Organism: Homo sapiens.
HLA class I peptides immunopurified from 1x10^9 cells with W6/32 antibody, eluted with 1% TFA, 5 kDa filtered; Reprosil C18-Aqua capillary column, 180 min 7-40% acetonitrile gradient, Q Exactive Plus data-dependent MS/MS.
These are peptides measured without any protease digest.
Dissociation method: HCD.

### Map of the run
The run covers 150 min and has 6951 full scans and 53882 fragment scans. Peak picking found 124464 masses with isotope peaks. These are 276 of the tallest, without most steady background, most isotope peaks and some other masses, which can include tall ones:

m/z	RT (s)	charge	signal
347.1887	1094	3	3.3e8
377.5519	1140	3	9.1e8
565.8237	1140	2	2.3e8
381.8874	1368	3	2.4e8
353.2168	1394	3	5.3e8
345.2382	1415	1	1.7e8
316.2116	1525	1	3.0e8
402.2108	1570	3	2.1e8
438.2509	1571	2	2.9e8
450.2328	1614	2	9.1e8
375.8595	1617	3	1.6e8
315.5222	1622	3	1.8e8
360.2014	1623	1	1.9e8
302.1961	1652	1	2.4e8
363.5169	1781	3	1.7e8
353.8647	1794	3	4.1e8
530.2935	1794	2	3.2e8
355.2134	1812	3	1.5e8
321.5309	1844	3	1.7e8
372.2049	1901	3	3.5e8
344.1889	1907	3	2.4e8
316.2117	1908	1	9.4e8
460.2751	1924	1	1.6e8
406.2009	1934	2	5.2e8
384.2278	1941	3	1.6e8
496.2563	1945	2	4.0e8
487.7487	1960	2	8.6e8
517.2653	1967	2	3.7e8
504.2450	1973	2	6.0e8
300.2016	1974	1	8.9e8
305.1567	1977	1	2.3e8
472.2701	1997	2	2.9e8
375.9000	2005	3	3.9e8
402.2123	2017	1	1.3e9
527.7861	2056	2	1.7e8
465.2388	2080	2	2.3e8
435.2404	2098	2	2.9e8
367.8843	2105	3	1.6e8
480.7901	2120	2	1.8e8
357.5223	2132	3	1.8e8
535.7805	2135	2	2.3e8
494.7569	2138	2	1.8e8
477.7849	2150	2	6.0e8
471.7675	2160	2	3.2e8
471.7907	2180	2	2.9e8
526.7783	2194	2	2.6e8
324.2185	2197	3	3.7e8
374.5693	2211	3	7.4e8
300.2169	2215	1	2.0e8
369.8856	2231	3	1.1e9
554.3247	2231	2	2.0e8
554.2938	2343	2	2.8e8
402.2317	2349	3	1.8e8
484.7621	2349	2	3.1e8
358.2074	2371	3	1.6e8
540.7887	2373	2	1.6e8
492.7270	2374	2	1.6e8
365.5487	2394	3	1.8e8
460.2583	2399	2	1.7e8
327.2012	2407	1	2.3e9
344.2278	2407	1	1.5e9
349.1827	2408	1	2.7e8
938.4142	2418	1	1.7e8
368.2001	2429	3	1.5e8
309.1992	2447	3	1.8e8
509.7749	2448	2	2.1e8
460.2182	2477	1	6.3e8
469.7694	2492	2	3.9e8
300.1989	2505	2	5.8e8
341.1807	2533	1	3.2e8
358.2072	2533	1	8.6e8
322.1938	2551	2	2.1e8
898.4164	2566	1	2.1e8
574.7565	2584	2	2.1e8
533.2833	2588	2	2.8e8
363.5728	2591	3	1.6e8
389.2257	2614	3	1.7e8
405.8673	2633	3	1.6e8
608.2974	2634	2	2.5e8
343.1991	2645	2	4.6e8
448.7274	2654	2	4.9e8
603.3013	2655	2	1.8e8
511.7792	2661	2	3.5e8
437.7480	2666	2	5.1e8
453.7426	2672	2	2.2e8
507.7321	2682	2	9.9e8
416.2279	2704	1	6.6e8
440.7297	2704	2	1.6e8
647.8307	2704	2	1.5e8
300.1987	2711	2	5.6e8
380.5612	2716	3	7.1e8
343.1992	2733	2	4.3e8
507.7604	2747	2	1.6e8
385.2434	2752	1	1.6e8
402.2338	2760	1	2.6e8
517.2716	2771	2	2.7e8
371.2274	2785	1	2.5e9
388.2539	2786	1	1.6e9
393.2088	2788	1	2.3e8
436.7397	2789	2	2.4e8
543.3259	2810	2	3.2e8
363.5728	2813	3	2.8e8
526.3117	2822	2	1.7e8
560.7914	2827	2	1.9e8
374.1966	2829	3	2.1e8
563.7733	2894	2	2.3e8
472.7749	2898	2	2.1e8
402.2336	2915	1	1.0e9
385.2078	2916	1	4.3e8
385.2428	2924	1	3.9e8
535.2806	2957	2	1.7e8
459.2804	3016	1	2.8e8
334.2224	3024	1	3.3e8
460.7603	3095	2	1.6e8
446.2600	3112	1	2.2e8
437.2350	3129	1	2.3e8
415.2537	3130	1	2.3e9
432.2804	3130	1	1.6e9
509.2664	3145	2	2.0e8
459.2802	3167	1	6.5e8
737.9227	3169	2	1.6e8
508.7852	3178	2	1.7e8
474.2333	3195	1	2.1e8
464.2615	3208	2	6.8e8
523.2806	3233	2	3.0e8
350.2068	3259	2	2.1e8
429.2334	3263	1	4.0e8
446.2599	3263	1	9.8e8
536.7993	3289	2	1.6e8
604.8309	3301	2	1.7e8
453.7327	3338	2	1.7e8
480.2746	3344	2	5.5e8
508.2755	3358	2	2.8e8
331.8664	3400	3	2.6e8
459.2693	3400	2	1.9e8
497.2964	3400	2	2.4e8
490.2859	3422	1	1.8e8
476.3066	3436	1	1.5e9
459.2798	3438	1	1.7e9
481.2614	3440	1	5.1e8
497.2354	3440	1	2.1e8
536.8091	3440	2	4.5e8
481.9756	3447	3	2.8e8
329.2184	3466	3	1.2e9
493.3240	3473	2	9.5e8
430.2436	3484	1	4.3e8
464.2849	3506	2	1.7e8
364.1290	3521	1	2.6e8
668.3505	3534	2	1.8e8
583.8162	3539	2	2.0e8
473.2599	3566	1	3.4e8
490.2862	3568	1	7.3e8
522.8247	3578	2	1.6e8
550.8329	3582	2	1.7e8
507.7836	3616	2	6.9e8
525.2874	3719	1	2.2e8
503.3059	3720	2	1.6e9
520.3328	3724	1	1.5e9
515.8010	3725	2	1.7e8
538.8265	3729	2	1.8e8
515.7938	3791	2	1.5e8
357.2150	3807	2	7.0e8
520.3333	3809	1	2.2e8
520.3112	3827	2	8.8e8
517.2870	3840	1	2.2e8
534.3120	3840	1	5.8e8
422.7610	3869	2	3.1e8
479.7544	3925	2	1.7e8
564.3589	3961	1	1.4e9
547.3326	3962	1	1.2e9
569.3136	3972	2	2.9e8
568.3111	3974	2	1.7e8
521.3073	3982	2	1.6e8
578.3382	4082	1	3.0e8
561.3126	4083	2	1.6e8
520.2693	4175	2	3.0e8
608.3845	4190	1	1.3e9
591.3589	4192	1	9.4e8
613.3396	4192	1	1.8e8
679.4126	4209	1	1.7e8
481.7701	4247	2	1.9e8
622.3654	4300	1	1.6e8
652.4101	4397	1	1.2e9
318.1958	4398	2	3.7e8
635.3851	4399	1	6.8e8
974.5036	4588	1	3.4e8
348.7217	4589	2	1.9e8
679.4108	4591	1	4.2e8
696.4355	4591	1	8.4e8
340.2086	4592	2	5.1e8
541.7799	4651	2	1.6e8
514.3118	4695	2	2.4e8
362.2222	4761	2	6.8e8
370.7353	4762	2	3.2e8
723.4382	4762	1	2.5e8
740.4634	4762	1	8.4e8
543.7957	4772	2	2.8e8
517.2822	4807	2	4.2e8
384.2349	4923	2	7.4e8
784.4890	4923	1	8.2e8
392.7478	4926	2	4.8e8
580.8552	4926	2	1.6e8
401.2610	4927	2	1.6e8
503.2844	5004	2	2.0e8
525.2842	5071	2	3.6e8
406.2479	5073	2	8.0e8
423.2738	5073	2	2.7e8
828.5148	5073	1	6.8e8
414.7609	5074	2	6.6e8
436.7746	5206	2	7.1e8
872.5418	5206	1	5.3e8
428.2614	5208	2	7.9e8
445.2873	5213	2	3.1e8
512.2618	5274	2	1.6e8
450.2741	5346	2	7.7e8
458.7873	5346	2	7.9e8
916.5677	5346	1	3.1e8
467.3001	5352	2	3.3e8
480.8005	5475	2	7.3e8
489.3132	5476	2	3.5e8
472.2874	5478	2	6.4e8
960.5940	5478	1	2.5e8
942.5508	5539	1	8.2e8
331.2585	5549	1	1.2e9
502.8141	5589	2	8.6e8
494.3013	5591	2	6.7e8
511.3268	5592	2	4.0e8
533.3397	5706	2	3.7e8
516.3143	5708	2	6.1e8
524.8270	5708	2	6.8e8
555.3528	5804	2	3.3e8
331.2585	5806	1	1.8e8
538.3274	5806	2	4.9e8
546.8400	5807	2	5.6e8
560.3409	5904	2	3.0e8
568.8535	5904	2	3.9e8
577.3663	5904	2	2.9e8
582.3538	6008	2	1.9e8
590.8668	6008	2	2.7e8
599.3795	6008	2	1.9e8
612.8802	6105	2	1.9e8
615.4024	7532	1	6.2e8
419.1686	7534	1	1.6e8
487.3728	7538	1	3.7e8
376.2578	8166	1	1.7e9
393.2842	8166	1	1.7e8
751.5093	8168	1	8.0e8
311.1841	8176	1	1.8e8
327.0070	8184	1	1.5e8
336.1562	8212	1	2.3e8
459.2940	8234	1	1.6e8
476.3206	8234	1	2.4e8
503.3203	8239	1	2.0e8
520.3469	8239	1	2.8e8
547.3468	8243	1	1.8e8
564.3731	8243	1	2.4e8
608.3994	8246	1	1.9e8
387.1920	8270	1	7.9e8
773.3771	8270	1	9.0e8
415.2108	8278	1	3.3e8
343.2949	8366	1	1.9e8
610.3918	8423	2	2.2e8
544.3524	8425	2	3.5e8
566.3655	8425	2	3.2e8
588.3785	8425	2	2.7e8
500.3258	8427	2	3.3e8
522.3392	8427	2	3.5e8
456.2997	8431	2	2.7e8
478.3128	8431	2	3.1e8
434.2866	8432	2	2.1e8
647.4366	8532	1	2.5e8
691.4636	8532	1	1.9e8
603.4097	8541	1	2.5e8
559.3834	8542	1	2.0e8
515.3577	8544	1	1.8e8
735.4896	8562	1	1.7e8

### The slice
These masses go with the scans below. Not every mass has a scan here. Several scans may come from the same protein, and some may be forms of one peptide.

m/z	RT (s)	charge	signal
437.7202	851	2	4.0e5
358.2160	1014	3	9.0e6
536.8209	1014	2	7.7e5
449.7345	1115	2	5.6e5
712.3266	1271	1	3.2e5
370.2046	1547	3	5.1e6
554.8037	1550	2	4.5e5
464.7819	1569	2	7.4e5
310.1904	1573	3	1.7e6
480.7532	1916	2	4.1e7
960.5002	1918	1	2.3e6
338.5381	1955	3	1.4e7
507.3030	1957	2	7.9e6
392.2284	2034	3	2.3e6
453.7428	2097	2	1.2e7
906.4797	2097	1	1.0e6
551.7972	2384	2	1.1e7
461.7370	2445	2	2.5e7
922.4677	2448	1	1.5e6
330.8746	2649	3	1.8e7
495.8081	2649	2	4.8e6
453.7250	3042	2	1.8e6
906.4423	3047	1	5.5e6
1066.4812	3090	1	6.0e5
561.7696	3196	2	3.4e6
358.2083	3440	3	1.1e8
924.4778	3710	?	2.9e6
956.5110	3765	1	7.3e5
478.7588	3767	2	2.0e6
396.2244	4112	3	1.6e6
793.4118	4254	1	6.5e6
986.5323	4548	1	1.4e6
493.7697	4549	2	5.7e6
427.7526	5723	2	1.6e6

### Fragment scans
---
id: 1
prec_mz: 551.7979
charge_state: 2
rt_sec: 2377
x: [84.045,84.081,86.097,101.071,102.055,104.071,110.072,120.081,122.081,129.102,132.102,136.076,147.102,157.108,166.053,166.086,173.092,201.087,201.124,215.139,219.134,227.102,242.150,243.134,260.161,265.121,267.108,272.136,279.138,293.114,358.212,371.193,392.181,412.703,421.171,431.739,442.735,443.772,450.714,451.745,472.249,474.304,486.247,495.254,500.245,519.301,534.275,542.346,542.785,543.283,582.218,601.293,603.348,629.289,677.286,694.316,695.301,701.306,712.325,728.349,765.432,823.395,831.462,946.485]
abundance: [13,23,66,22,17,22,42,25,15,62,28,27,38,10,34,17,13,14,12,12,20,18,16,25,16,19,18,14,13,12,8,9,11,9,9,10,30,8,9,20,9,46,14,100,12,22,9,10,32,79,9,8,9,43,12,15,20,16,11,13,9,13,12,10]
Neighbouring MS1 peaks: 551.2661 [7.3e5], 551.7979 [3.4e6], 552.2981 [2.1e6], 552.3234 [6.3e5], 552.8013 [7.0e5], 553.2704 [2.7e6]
Shortlist:
* RDVEEVRSL, probability 99%
From: Serine/threonine-protein phosphatase 6 regulatory ankyrin repeat subunit C (ANKRD52, Q8NB46)
Identified fragments: 84.05 -> immonium E-H2O, 86.10 -> immonium L/I, 102.06 -> immonium E, 132.10 -> y1, 201.12 -> y2-H2O, 219.13 -> y2, 272.14 -> b2, 358.21 -> y3-NH3, 442.74 -> b7^2+, 472.25 -> a4, 474.30 -> y4, 486.25 -> b8^2+, 500.25 -> b4, 542.79 -> precursor-H2O^2+, 543.28 -> precursor-NH3^2+, 601.29 -> a5, 603.35 -> y5, 629.29 -> b5, 831.46 -> y7, 946.49 -> y8

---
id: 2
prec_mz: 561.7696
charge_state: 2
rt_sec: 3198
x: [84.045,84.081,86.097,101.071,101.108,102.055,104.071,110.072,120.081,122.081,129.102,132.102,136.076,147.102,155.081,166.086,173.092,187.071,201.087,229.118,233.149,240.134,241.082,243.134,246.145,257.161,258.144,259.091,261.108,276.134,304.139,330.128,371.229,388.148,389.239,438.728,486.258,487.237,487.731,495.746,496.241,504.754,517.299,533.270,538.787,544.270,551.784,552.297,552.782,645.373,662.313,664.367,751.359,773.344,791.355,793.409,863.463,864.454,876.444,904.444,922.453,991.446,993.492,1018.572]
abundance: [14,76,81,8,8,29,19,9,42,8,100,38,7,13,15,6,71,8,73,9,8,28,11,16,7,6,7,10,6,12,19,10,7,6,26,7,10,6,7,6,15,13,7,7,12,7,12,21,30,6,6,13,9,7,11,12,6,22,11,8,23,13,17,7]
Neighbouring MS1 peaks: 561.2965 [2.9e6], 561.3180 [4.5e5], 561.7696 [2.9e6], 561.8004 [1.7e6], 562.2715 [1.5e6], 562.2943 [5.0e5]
Shortlist:
* AEEEFQKEL, probability 99%
From: Tuftelin-interacting protein 11 (TFIP11, Q9UBB9)
Identified fragments: 84.05 -> immonium E-H2O, 84.08 -> immonium K-NH3, 86.10 -> immonium L/I, 101.07 -> immonium Q, 101.11 -> immonium K, 102.06 -> immonium E, 120.08 -> immonium F, 132.10 -> y1, 173.09 -> a2, 201.09 -> b2, 243.13 -> y2-H2O, 330.13 -> b3, 371.23 -> y3-H2O, 389.24 -> y3, 517.30 -> y4, 533.27 -> int. EFQK, 664.37 -> y5, 793.41 -> y6, 904.44 -> y7-H2O, 922.45 -> y7, 991.45 -> b8
Another precursor seems to contribute: KELDKFDNL, charge 2, m/z 561.30; its peaks: 246.15 -> y2, 258.14 -> b2, 486.26 -> b4, 751.36 -> y6, 876.44 -> b7, 993.49 -> y8

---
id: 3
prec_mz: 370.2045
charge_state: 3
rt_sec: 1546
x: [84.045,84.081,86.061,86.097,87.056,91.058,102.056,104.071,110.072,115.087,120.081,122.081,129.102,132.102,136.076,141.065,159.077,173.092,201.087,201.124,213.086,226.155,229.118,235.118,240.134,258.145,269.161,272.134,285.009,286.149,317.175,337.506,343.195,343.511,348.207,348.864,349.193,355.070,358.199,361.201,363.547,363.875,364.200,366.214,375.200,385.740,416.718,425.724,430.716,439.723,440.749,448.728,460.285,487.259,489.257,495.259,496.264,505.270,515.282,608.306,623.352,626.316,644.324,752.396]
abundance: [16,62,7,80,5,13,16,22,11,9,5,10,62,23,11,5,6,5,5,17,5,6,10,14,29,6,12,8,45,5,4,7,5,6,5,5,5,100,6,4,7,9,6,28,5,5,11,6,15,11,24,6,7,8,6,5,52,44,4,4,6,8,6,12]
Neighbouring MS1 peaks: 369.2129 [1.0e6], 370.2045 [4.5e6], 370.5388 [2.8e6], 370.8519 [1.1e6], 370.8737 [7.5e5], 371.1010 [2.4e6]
Shortlist:
* VEKEKEPHL, probability 99%
From: PDZ domain-containing protein 8 (PDZD8, Q8NEN9)
Identified fragments: 84.05 -> immonium E-H2O, 84.08 -> immonium K-NH3, 86.10 -> immonium L/I, 102.06 -> immonium E, 110.07 -> immonium H, 132.10 -> y1, 201.12 -> a2, 229.12 -> b2, 235.12 -> b4-NH3^2+, 269.16 -> y2, 364.20 -> precursor-H2O^3+, 366.21 -> y3, 440.75 -> y7^2+, 489.26 -> b8^2+, 495.26 -> y4, 496.26 -> y8-H2O^2+, 505.27 -> y8^2+, 515.28 -> int. EKEK, 623.35 -> y5, 752.40 -> y6

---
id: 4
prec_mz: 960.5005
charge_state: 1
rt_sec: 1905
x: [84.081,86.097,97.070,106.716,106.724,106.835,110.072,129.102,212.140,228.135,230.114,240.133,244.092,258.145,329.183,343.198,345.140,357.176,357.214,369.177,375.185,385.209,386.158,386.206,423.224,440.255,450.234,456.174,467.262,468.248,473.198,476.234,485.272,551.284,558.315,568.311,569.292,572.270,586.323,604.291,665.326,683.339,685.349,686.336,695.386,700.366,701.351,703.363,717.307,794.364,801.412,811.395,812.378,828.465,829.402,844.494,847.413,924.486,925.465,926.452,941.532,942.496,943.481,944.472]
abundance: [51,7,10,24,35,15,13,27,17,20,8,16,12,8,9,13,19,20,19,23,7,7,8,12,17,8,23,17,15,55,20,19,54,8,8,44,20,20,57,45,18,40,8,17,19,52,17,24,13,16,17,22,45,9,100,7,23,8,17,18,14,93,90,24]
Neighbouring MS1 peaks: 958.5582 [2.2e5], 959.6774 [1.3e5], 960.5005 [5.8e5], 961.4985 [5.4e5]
Shortlist:
* KEVQTNEL, probability 95%
From: Band 4.1-like protein 2 (EPB41L2, O43491)
Identified fragments: 84.08 -> immonium K-NH3, 86.10 -> immonium L/I, 228.14 -> int. VQ, 230.11 -> int. QT, 244.09 -> int. NE, 258.15 -> b2, 329.18 -> int. VQT, 345.14 -> int. TNE, 357.18 -> y3-H2O, 357.21 -> b3, 375.19 -> y3, 467.26 -> b4-H2O, 468.25 -> b4-NH3, 473.20 -> int. QTNE, 476.23 -> y4, 485.27 -> b4, 568.31 -> b5-H2O, 569.29 -> b5-NH3, 586.32 -> b5, 604.29 -> y5, 683.34 -> b6-NH3, 685.35 -> y6-H2O, 686.34 -> y6-NH3, 700.37 -> b6, 703.36 -> y6, 801.41 -> a7, 811.40 -> b7-H2O, 812.38 -> b7-NH3, 829.40 -> b7, 942.50 -> precursor-H2O, 943.48 -> precursor-NH3

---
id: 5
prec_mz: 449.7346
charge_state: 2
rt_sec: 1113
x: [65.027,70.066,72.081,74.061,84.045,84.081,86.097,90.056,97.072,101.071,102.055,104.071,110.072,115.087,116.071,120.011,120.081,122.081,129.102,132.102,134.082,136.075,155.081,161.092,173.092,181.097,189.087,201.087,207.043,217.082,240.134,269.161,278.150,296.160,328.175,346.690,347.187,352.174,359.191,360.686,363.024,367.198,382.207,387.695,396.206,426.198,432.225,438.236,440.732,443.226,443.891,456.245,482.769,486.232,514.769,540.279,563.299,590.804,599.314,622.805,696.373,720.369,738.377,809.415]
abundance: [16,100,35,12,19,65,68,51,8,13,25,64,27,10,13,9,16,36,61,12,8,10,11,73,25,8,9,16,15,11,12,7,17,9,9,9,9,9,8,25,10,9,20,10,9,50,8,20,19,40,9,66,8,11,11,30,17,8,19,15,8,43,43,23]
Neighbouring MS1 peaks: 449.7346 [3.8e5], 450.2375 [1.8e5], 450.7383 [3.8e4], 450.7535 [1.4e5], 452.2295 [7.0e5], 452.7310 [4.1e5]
Shortlist:
* KEANPPTAA, probability 99%
From: Low-density lipoprotein receptor-related protein 12 (LRP12, Q9Y561)
Identified fragments: 70.07 -> immonium P, 74.06 -> immonium T, 84.05 -> immonium E-H2O, 84.08 -> immonium K-NH3, 90.06 -> y1, 102.06 -> immonium E, 155.08 -> int. TA-H2O, 161.09 -> y2, 173.09 -> int. TA, 201.09 -> int. EA, 240.13 -> b2-H2O, 278.15 -> int. PPT-H2O, 296.16 -> int. PPT, 359.19 -> y4, 360.69 -> b7-H2O^2+, 367.20 -> int. PPTA, 396.21 -> b8-H2O^2+, 426.20 -> b4-NH3, 438.24 -> y5-H2O, 440.73 -> precursor-H2O^2+, 443.23 -> b4, 456.25 -> y5, 540.28 -> b5, 720.37 -> b7-H2O, 738.38 -> b7, 809.42 -> b8

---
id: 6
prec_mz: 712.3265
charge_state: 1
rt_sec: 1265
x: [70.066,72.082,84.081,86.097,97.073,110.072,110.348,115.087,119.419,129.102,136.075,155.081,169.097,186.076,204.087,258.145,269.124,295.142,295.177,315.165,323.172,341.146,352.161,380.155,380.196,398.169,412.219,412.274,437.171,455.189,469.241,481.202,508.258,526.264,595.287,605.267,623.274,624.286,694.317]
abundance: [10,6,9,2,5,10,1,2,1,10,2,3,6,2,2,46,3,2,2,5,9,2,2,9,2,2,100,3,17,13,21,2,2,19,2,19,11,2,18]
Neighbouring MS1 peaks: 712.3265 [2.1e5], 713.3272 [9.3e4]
Shortlist:
* GEGGPGPAA, probability 99%
From: 18S rRNA aminocarboxypropyltransferase (TSR3, Q9UJK0)
Identified fragments: 70.07 -> immonium P, 155.08 -> int. GP, 169.10 -> int. PA, 258.15 -> y3, 269.12 -> int. GGPG, 315.17 -> y4, 323.17 -> int. PGPA, 341.15 -> int. EGGP, 380.16 -> b5-H2O, 398.17 -> b5, 412.22 -> y5, 455.19 -> b6, 469.24 -> y6, 526.26 -> y7, 595.29 -> a8, 605.27 -> b8-H2O, 623.27 -> b8, 694.32 -> precursor-H2O

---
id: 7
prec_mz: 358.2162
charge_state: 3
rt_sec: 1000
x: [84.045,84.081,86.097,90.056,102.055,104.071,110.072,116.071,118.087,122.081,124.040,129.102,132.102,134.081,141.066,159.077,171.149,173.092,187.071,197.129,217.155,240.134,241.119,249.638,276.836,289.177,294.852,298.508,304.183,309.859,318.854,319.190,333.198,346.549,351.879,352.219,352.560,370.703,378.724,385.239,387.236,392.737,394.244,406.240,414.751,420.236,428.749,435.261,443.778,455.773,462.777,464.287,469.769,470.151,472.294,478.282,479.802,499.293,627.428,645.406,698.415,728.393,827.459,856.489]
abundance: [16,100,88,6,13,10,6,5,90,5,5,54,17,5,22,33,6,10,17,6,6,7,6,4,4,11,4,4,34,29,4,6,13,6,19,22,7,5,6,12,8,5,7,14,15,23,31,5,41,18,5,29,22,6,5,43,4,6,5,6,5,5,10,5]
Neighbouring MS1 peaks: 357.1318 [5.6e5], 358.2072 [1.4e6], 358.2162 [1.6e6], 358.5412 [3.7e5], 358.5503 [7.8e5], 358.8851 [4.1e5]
Shortlist:
* KEKNKEVVV, probability 90%
From: PAS domain-containing serine/threonine-protein kinase (PASK, Q96RG2)
Identified fragments: 84.05 -> immonium E-H2O, 84.08 -> immonium K-NH3, 102.06 -> immonium E, 118.09 -> y1, 217.16 -> y2, 240.13 -> b2-H2O, 241.12 -> b2-NH3, 370.70 -> b6-NH3^2+, 420.24 -> b7-NH3^2+, 428.75 -> b7^2+, 469.77 -> b8-NH3^2+, 478.28 -> b8^2+, 856.49 -> b7

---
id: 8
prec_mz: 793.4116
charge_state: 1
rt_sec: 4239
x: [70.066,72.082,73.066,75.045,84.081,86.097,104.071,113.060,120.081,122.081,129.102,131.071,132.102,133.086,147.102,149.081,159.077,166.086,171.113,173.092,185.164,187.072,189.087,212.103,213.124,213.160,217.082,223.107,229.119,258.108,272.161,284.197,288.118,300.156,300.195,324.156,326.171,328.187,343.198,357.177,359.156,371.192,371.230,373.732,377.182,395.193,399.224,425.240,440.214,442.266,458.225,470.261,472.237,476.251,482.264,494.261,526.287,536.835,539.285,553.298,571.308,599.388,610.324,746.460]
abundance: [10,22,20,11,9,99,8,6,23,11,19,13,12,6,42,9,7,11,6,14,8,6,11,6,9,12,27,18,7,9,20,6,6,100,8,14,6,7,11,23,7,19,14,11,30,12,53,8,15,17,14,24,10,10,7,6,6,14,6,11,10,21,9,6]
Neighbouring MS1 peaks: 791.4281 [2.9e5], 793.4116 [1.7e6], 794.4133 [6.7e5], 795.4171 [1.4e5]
Shortlist:
* ADIVATGF, probability 95%
From: BOS complex subunit NOMO2 (NOMO2, Q5JPE7) (or a close relative)
Identified fragments: 72.08 -> immonium V, 86.10 -> immonium L/I, 120.08 -> immonium F, 159.08 -> a2, 166.09 -> y1, 171.11 -> int. VA, 173.09 -> int. AT, 185.16 -> int. IV-CO, 187.07 -> b2, 213.16 -> int. IV, 223.11 -> y2, 229.12 -> int. DI, 272.16 -> a3, 284.20 -> int. IVA, 300.16 -> b3, 324.16 -> y3, 328.19 -> int. DIV, 371.23 -> a4, 377.18 -> y4-H2O, 395.19 -> y4, 399.22 -> b4, 442.27 -> a5, 470.26 -> b5, 476.25 -> y5-H2O, 494.26 -> y5, 553.30 -> b6-H2O, 571.31 -> b6, 610.32 -> b7-H2O

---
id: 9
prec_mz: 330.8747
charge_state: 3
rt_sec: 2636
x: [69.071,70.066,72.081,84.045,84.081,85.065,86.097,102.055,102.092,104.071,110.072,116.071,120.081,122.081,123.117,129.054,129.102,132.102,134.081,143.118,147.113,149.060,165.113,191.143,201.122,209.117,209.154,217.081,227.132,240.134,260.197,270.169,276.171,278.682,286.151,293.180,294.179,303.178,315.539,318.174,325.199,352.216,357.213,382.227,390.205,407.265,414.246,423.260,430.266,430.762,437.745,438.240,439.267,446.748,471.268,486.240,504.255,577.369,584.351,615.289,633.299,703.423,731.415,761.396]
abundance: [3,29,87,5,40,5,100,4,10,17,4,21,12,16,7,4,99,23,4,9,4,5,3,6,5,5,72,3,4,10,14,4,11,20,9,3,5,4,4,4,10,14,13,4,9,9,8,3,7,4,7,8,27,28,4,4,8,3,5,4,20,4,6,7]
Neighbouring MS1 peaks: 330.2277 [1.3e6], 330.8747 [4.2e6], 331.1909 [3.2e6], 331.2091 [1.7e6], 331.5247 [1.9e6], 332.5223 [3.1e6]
Shortlist:
* REKGIFKL, probability 99%
From: ETS-related transcription factor Elf-2 (ELF2, Q15723) (or a close relative)
Identified fragments: 84.05 -> immonium E-H2O, 84.08 -> immonium K-NH3, 86.10 -> immonium L/I, 102.06 -> immonium E, 120.08 -> immonium F, 132.10 -> y1, 227.13 -> b4-H2O^2+, 260.20 -> y2, 286.15 -> b2, 325.20 -> precursor-NH3^3+, 407.27 -> y3, 414.25 -> b3, 471.27 -> b4, 577.37 -> y5, 584.35 -> b5, 703.42 -> a6, 731.42 -> b6

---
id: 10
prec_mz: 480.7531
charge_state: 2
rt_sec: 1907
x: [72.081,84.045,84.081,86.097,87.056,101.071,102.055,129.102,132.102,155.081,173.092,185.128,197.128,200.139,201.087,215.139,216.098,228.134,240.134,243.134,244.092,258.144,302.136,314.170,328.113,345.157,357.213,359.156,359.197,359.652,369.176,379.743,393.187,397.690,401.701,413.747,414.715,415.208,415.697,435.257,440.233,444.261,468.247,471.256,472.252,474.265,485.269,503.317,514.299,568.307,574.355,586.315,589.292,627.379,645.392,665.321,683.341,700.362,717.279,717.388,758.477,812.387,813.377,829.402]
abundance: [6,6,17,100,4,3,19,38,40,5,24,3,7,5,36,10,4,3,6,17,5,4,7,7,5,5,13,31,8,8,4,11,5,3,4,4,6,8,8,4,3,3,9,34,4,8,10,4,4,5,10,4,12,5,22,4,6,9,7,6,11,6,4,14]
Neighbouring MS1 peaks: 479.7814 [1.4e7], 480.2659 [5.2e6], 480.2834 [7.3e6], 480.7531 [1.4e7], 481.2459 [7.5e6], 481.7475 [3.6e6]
Same neutral mass as scan 4, in a different charge state and at about the same time. Recurring here: scan 4's b2, b3, b4, b5, b6 and b7.
Shortlist:
* KEVQTNEL, probability 95%
From: Band 4.1-like protein 2 (EPB41L2, O43491)
Identified fragments: 72.08 -> immonium V, 84.05 -> immonium E-H2O, 84.08 -> immonium K-NH3, 86.10 -> immonium L/I, 87.06 -> immonium N, 101.07 -> immonium Q, 102.06 -> immonium E, 132.10 -> y1, 240.13 -> b2-H2O, 243.13 -> y2-H2O, 258.14 -> b2, 357.21 -> b3, 415.21 -> b7^2+, 468.25 -> b4-NH3, 485.27 -> b4, 568.31 -> b5-H2O, 586.32 -> b5, 683.34 -> b6-NH3, 700.36 -> b6, 812.39 -> b7-NH3, 829.40 -> b7
Another precursor seems to contribute: AEIAAKDKL, charge 2, m/z 479.78; its peaks: 201.09 -> b2, 314.17 -> b3, 503.32 -> y4, 574.36 -> y5, 645.39 -> y6, 758.48 -> y7

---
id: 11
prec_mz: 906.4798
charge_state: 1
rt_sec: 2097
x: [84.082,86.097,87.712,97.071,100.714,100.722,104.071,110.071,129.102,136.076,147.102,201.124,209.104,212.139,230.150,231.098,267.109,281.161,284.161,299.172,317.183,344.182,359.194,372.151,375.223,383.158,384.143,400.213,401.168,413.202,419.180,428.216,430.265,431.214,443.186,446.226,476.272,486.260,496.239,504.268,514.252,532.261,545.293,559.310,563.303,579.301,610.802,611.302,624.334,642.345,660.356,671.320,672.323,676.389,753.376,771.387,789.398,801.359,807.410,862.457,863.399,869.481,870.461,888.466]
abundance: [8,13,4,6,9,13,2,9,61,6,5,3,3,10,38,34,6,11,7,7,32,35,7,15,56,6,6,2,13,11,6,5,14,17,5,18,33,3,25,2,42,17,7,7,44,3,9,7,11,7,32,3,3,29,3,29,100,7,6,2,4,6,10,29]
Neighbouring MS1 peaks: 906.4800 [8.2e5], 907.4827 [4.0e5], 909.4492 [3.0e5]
Shortlist:
* TEISTKEV, probability 99%
From: Band 4.1-like protein 2 (EPB41L2, O43491)
Identified fragments: 84.08 -> immonium K-NH3, 86.10 -> immonium L/I, 201.12 -> int. IS, 212.14 -> int. TK-H2O, 230.15 -> int. TK, 231.10 -> b2, 299.17 -> int. STK-H2O, 317.18 -> int. STK, 344.18 -> b3, 359.19 -> int. TKE, 375.22 -> y3, 413.20 -> b4-H2O, 430.27 -> int. ISTK, 431.21 -> b4, 446.23 -> int. STKE, 476.27 -> y4, 504.27 -> a5, 514.25 -> b5-H2O, 532.26 -> b5, 545.29 -> y5-H2O, 563.30 -> y5, 642.35 -> b6-H2O, 660.36 -> b6, 676.39 -> y6, 771.39 -> b7-H2O, 789.40 -> b7, 888.47 -> precursor-H2O

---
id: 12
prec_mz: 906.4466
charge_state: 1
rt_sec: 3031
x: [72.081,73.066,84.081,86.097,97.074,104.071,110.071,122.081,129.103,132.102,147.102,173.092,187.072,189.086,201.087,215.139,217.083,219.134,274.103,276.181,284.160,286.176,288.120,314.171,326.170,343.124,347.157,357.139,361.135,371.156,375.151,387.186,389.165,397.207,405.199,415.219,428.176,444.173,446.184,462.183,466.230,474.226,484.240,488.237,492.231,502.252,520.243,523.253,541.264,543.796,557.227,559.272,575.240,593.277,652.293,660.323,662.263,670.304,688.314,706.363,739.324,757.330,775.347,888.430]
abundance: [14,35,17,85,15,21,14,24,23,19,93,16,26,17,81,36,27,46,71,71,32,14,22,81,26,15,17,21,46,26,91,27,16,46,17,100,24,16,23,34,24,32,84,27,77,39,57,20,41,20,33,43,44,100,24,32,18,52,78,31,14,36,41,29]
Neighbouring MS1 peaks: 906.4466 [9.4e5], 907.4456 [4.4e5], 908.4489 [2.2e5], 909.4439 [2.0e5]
Shortlist:
* AEITSGESL, probability 99%
From: RING finger protein 215 (RNF215, Q9Y6U7)
Identified fragments: 86.10 -> immonium L/I, 132.10 -> y1, 173.09 -> a2, 187.07 -> int. GE, 189.09 -> int. TS, 201.09 -> b2, 215.14 -> int. IT, 217.08 -> int. ES, 219.13 -> y2, 274.10 -> int. SGE, 286.18 -> a3, 314.17 -> b3, 361.14 -> int. SGES, 375.15 -> int. TSGE, 387.19 -> y4-H2O, 397.21 -> b4-H2O, 405.20 -> y4, 415.22 -> b4, 484.24 -> b5-H2O, 492.23 -> y5, 502.25 -> b5, 541.26 -> b6-H2O, 559.27 -> b6, 593.28 -> y6, 660.32 -> a7, 670.30 -> b7-H2O, 688.31 -> b7, 706.36 -> y7, 757.33 -> b8-H2O, 775.35 -> b8, 888.43 -> precursor-H2O

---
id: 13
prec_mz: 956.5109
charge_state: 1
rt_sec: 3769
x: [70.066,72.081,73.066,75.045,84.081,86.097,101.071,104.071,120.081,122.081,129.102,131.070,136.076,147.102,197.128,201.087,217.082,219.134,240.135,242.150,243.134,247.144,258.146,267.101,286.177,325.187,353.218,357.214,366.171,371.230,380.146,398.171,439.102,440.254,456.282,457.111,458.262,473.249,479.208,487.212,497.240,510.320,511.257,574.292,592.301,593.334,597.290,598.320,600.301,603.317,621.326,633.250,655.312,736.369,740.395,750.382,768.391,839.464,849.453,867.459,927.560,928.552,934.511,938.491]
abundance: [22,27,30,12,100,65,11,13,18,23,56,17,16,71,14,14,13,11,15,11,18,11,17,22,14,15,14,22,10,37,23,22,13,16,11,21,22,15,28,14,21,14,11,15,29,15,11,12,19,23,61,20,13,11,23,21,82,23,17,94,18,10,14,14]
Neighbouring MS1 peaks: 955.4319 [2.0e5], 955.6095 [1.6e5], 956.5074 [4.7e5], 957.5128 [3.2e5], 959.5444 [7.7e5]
Shortlist:
* KEISYFVA, probability 95%
From: Bcl-2-related protein A1 (BCL2A1, Q16548)
Identified fragments: 72.08 -> immonium V, 84.08 -> immonium K-NH3, 86.10 -> immonium L/I, 120.08 -> immonium F, 136.08 -> immonium Y, 258.15 -> b2, 371.23 -> b3, 398.17 -> int. SYF, 440.25 -> b4-H2O, 458.26 -> b4, 497.24 -> int. SYFV, 511.26 -> int. ISYF, 593.33 -> a5, 603.32 -> b5-H2O, 621.33 -> b5, 740.40 -> a6, 750.38 -> b6-H2O, 768.39 -> b6, 839.46 -> a7, 849.45 -> b7-H2O, 867.46 -> b7

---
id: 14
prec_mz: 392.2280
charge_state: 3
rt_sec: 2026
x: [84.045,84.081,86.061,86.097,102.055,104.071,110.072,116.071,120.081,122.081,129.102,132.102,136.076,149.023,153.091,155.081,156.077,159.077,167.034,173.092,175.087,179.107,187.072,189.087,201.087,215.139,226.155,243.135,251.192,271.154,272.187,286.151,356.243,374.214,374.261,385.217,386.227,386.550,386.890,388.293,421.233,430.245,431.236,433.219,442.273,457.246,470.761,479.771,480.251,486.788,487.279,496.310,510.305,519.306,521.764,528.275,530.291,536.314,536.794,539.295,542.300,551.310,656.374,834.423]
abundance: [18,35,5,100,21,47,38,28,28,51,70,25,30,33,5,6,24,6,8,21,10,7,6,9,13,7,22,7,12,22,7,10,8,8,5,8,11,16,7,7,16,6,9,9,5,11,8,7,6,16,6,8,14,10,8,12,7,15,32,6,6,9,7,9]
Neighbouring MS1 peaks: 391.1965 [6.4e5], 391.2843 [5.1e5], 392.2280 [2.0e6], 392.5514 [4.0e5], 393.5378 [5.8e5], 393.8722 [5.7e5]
Shortlist:
* REIEKLLHH, probability 85%
From: Angiogenic factor with G patch and FHA domains 1 (AGGF1, Q8N302)
Identified fragments: 84.05 -> immonium E-H2O, 84.08 -> immonium K-NH3, 86.10 -> immonium L/I, 102.06 -> immonium E, 110.07 -> immonium H, 156.08 -> y1, 286.15 -> b2, 386.23 -> precursor-H2O^3+, 386.55 -> precursor-NH3^3+, 510.31 -> b8^2+, 519.31 -> y4, 528.28 -> b4, 656.37 -> b5

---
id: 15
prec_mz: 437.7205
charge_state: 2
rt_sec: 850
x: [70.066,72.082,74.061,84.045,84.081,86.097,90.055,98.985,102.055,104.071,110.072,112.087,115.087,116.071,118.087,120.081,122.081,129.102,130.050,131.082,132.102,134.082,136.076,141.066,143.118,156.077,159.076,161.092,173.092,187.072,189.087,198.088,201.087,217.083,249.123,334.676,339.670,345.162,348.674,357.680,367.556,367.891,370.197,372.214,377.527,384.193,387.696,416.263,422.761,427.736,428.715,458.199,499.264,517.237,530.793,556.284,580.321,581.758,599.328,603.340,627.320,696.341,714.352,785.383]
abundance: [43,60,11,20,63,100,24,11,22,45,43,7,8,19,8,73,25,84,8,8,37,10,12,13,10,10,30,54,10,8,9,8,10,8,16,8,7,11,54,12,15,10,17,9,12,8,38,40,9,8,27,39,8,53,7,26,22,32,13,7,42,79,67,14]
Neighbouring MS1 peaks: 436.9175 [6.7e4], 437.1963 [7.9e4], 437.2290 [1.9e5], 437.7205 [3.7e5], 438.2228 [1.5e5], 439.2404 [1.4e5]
Shortlist:
* REVGGGASAA, probability 45%
* EARAQASAA, probability 45%
Another sequence also explains some of the peaks.
From: Dual specificity protein phosphatase 10 (DUSP10, Q9Y6W6), if the peptide is right
Identified fragments (best match): 72.08 -> immonium V, 84.05 -> immonium E-H2O, 90.06 -> y1, 102.06 -> immonium E, 112.09 -> immonium R-NH3, 161.09 -> y2, 348.67 -> b8-H2O^2+, 357.68 -> b8^2+, 384.19 -> b9-H2O^2+, 428.72 -> precursor-H2O^2+, 499.26 -> b5, 556.28 -> b6, 599.33 -> a7, 627.32 -> b7, 696.34 -> b8-H2O, 714.35 -> b8, 785.38 -> b9

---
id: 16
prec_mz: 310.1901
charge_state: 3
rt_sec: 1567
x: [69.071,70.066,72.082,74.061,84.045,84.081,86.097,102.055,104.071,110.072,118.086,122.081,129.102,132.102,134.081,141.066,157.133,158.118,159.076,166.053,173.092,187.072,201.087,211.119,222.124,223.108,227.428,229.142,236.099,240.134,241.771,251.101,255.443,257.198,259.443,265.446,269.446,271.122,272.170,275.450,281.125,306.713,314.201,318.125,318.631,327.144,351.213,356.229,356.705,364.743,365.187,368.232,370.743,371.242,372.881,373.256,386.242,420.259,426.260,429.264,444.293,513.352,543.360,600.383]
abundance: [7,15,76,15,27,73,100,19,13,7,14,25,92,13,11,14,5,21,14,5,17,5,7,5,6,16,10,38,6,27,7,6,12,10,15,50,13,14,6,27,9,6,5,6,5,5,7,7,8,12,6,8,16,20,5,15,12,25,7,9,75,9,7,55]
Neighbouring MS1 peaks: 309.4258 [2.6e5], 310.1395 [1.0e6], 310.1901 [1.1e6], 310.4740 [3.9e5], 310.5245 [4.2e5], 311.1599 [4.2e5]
Shortlist:
* AEKGVARVV, probability 99%
From: ETS-related transcription factor Elf-2 (ELF2, Q15723)
Identified fragments: 72.08 -> immonium V, 84.05 -> immonium E-H2O, 84.08 -> immonium K-NH3, 102.06 -> immonium E, 118.09 -> y1, 173.09 -> a2, 201.09 -> b2, 356.23 -> y3-NH3, 356.71 -> b7^2+, 364.74 -> y7^2+, 373.26 -> y3, 420.26 -> y8-H2O^2+, 429.26 -> y8^2+, 444.29 -> y4, 543.36 -> y5, 600.38 -> y6

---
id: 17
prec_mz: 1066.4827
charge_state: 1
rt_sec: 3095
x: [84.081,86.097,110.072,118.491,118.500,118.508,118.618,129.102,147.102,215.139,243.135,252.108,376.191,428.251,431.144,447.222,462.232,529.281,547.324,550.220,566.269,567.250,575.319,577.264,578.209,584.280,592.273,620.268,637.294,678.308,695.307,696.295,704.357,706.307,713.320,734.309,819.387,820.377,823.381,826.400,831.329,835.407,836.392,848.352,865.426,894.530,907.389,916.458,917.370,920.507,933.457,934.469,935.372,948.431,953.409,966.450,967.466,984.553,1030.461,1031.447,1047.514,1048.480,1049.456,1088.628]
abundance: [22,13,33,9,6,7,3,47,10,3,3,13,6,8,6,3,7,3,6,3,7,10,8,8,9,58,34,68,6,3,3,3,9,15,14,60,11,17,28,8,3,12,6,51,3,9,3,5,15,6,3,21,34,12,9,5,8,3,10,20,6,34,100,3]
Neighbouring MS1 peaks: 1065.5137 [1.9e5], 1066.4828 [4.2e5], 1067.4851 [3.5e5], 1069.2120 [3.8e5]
Shortlist:
* (pyro)-QELEHNNSL, probability 99%
From: PDZ domain-containing protein 8 (PDZD8, Q8NEN9)
Identified fragments: 86.10 -> immonium L/I, 110.07 -> immonium H, 215.14 -> int. EL-CO, 243.14 -> int. EL, 252.11 -> int. HN, 447.22 -> y4, 566.27 -> y5-H2O, 567.25 -> y5-NH3, 584.28 -> y5, 592.27 -> a5, 620.27 -> b5, 695.31 -> y6-H2O, 696.30 -> y6-NH3, 713.32 -> y6, 734.31 -> b6, 826.40 -> y7, 831.33 -> b7-NH3, 848.35 -> b7, 907.39 -> a8, 917.37 -> b8-H2O, 935.37 -> b8, 1048.48 -> precursor-H2O, 1049.46 -> precursor-NH3

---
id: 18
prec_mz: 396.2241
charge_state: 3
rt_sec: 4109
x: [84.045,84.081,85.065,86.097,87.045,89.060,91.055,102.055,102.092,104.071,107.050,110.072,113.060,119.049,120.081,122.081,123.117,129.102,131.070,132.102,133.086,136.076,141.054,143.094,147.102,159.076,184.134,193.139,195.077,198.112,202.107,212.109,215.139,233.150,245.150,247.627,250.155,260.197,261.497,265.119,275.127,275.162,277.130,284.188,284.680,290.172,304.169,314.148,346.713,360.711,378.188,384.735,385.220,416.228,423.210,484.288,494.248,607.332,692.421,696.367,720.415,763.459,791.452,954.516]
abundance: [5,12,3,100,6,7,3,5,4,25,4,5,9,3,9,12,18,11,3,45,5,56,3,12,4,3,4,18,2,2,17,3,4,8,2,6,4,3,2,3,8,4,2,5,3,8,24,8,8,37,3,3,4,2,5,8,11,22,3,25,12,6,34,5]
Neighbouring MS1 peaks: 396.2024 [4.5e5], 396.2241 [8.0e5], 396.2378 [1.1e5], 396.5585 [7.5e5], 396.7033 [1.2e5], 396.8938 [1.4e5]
Shortlist:
* REHALLAYTL, probability 99%
From: Elongation factor 1-alpha 1 (EEF1A1, P68104) (or a close relative)
Identified fragments: 84.05 -> immonium E-H2O, 86.10 -> immonium L/I, 102.06 -> immonium E, 110.07 -> immonium H, 132.10 -> y1, 136.08 -> immonium Y, 212.11 -> b3^2+, 215.14 -> y2-H2O, 233.15 -> y2, 247.63 -> b4^2+, 265.12 -> int. YT, 304.17 -> b5^2+, 360.71 -> b6^2+, 423.21 -> b3, 494.25 -> b4, 607.33 -> b5, 692.42 -> a6, 720.42 -> b6, 763.46 -> a7, 791.45 -> b7, 954.52 -> b8

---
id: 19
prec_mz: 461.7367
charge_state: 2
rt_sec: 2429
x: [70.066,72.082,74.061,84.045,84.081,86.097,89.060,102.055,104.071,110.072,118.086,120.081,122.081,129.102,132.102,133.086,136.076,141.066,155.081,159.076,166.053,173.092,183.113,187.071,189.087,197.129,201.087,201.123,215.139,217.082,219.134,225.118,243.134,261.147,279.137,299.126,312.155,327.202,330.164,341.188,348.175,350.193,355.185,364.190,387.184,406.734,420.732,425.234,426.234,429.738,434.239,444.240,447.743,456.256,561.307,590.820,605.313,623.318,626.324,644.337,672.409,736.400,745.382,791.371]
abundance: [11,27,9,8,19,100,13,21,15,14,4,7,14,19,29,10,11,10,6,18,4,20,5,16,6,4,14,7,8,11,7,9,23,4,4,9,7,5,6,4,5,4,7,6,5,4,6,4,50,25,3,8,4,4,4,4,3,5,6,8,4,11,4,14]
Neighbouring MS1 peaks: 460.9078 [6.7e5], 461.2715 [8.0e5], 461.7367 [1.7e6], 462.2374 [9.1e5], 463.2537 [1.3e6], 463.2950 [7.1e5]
Shortlist:
* GELRTSM(ox)L, probability 99%
From: Vacuolar protein sorting-associated protein 35 (VPS35, Q96QK1)
Identified fragments: 74.06 -> immonium T, 84.05 -> immonium E-H2O, 86.10 -> immonium L/I, 102.06 -> immonium E, 132.10 -> y1, 159.08 -> a2, 187.07 -> b2, 215.14 -> y2-CH4SO, 279.14 -> y2, 387.18 -> b7-H2O^2+, 429.74 -> precursor-CH4SO^2+, 456.26 -> b4, 605.31 -> y5-H2O, 623.32 -> y5, 626.32 -> b6-H2O, 644.34 -> b6, 736.40 -> y6, 791.37 -> b7

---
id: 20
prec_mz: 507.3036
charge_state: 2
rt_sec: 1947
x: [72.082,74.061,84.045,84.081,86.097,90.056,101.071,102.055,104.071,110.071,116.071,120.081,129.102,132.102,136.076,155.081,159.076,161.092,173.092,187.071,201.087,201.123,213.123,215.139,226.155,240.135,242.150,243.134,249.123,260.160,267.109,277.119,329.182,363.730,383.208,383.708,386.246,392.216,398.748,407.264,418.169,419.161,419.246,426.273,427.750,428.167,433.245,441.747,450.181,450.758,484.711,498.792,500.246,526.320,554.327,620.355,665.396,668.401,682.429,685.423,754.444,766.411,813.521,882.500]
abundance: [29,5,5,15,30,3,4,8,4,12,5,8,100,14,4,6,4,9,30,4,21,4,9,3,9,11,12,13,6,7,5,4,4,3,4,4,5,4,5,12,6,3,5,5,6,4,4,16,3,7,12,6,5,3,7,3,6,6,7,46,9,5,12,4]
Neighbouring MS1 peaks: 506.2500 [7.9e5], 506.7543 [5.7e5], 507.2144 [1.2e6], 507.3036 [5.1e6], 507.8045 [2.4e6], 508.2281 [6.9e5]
Shortlist:
* AEKPKTVQL, probability 99%
From: Proteasome adapter and scaffold protein ECM29 (ECPAS, Q5VYK3)
Identified fragments: 72.08 -> immonium V, 74.06 -> immonium T, 84.05 -> immonium E-H2O, 84.08 -> immonium K-NH3, 86.10 -> immonium L/I, 101.07 -> immonium Q, 102.06 -> immonium E, 132.10 -> y1, 173.09 -> a2, 201.09 -> b2, 201.12 -> int. TV, 226.16 -> int. KP, 242.15 -> y2-H2O, 243.13 -> y2-NH3, 260.16 -> y2, 329.18 -> b3, 398.75 -> y7-NH3^2+, 407.26 -> y7^2+, 426.27 -> int. PKTV, 433.25 -> b8-NH3^2+, 441.75 -> b8^2+, 498.79 -> precursor-NH3^2+, 554.33 -> b5, 668.40 -> y6-NH3, 685.42 -> y6, 754.44 -> b7, 813.52 -> y7, 882.50 -> b8

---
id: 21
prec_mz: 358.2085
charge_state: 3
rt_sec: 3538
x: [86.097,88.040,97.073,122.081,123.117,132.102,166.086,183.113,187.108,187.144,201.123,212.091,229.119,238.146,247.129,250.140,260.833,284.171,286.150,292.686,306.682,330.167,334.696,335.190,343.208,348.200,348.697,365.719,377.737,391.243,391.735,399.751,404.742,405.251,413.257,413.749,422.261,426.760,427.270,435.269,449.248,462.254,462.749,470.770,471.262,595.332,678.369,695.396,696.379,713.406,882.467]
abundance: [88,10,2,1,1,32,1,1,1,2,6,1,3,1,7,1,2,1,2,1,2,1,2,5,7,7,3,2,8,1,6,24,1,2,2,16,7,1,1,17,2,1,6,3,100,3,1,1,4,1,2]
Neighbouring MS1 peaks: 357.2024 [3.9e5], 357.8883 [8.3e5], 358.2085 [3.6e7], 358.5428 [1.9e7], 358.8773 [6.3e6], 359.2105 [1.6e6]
Shortlist:
* RERGITIDI, probability 65%
* RERGITLDL, probability 35%
These differ only by I and L, which have the same mass.
From: Elongation factor 1-alpha 1 (EEF1A1, P68104) (or a close relative)
Identified fragments (best match): 86.10 -> immonium L/I, 88.04 -> immonium D, 132.10 -> y1, 229.12 -> y2-H2O, 247.13 -> y2, 250.14 -> b4^2+, 286.15 -> b2, 306.68 -> b5^2+, 330.17 -> int. TID, 348.20 -> b6-H2O^2+, 348.70 -> b6-NH3^2+, 404.74 -> b7-H2O^2+, 413.75 -> b7^2+, 462.25 -> b8-H2O^2+, 462.75 -> b8-NH3^2+, 471.26 -> b8^2+, 595.33 -> b5-NH3, 695.40 -> b6-H2O, 696.38 -> b6-NH3, 713.41 -> b6

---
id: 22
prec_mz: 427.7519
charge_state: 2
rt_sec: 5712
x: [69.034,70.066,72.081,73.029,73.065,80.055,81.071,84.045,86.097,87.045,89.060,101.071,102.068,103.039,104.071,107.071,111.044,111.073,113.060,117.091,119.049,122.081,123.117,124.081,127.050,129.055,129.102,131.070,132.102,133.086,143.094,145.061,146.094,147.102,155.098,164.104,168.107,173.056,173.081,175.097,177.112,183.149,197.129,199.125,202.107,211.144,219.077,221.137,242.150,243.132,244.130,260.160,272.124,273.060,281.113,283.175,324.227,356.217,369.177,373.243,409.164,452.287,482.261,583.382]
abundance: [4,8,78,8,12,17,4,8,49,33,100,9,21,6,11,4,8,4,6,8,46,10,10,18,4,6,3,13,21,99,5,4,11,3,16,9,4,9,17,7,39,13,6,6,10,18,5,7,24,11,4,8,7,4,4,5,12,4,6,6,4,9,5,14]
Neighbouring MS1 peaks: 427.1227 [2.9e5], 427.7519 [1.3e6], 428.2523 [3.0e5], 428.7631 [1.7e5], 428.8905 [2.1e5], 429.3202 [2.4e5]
Shortlist:
* GDVPILQL, probability 99%
From: Serine/threonine-protein phosphatase 6 regulatory ankyrin repeat subunit C (ANKRD52, Q8NB46)
Identified fragments: 70.07 -> immonium P, 72.08 -> immonium V, 84.05 -> immonium Q-NH3, 86.10 -> immonium L/I, 101.07 -> immonium Q, 132.10 -> y1, 145.06 -> a2, 173.06 -> b2, 242.15 -> y2-H2O, 243.13 -> y2-NH3, 244.13 -> a3, 260.16 -> y2, 272.12 -> b3, 324.23 -> int. PIL, 356.22 -> y3-NH3, 369.18 -> b4, 373.24 -> y3, 452.29 -> int. PILQ, 482.26 -> b5, 583.38 -> y5

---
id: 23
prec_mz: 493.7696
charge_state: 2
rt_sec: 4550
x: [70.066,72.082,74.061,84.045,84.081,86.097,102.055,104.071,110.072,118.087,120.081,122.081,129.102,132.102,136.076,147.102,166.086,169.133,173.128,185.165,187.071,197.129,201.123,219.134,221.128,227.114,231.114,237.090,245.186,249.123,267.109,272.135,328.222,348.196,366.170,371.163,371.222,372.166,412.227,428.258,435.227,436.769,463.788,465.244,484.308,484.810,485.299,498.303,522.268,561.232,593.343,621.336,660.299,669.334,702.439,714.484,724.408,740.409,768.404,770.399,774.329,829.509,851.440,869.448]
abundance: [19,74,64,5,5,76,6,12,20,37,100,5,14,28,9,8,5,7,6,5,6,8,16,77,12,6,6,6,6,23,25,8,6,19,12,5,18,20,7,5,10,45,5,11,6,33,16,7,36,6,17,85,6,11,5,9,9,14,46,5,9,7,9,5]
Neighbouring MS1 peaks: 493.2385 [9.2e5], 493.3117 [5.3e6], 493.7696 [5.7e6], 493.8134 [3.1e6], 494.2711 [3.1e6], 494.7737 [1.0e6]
Shortlist:
* HEVVGVFTV, probability 99%
From: Cytosolic 10-formyltetrahydrofolate dehydrogenase (ALDH1L1, O75891)
Identified fragments: 72.08 -> immonium V, 74.06 -> immonium T, 84.05 -> immonium E-H2O, 102.06 -> immonium E, 110.07 -> immonium H, 118.09 -> y1, 120.08 -> immonium F, 201.12 -> y2-H2O, 219.13 -> y2, 221.13 -> int. FT-CO, 231.11 -> int. FT-H2O, 249.12 -> int. FT, 267.11 -> b2, 348.20 -> y3-H2O, 366.17 -> b3, 435.23 -> b8^2+, 465.24 -> b4, 522.27 -> b5, 593.34 -> a6, 621.34 -> b6, 740.41 -> a7, 768.40 -> b7, 851.44 -> b8-H2O, 869.45 -> b8

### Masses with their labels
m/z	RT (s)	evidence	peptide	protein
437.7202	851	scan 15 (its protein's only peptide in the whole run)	REVGGGASAA (only a guess)	DUSP10, if the peptide is right (rests on one peptide)
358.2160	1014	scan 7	KEKNKEVVV	PASK
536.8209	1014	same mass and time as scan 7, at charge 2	KEKNKEVVV	PASK
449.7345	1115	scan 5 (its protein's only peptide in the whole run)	KEANPPTAA	LRP12 (rests on one peptide)
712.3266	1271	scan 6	GEGGPGPAA	TSR3
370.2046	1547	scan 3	VEKEKEPHL	PDZD8
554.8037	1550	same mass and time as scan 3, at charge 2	VEKEKEPHL	PDZD8
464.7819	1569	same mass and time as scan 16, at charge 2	AEKGVARVV	ELF2
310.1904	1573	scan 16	AEKGVARVV	ELF2
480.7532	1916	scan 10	KEVQTNEL	EPB41L2
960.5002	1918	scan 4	KEVQTNEL	EPB41L2
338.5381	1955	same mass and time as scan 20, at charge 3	AEKPKTVQL	ECPAS
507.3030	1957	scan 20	AEKPKTVQL	ECPAS
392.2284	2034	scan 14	REIEKLLHH	AGGF1
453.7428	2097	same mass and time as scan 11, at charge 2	TEISTKEV	EPB41L2
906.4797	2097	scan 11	TEISTKEV	EPB41L2
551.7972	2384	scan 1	RDVEEVRSL	ANKRD52
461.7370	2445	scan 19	GELRTSM(ox)L	VPS35
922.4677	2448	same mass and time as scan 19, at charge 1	GELRTSM(ox)L	VPS35
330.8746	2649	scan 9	REKGIFKL	ELF2 (or a close relative)
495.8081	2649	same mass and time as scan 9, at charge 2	REKGIFKL	ELF2 (or a close relative)
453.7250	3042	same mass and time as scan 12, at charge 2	AEITSGESL	RNF215
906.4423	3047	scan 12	AEITSGESL	RNF215
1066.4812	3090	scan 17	(pyro)-QELEHNNSL	PDZD8
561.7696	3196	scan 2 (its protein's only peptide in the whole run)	AEEEFQKEL	TFIP11 (rests on one peptide)
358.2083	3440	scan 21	RERGITIDI (I or L uncertain)	EEF1A1 (or a close relative)
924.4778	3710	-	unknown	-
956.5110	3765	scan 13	KEISYFVA	BCL2A1
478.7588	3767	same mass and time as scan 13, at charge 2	KEISYFVA	BCL2A1
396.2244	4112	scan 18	REHALLAYTL	EEF1A1 (or a close relative)
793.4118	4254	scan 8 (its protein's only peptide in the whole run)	ADIVATGF	NOMO2 (or a close relative) (rests on one peptide)
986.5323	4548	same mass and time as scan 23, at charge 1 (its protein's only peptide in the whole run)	HEVVGVFTV	ALDH1L1 (rests on one peptide)
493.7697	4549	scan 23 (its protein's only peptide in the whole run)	HEVVGVFTV	ALDH1L1 (rests on one peptide)
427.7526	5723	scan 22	GDVPILQL	ANKRD52

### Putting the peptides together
- Scans 1 and 22: 2 peptides of Serine/threonine-protein phosphatase 6 regulatory ankyrin repeat subunit C (ANKRD52, Q8NB46). These scans cover residues 19-27 and 52-59 of its 1076 residues.
- Scans 3 and 17: 2 peptides of PDZ domain-containing protein 8 (PDZD8, Q8NEN9). These scans cover residues 809-817 and 1049-1057 of its 1154 residues.
- Scans 4, 10 and 11: 2 peptides of Band 4.1-like protein 2 (EPB41L2, O43491). These scans cover residues 195-202 and 887-894 of its 1005 residues.
- Scans 9 and 16: 2 peptides of ETS-related transcription factor Elf-2 (ELF2, Q15723). These scans cover residues 233-240 and 351-359 of its 593 residues. 1 of the peptides could also come from a close relative.
- Scans 18 and 21: 2 peptides of Elongation factor 1-alpha 1 (EEF1A1, P68104). These scans cover residues 67-75 and 134-143 of its 462 residues. Each could also come from a close relative.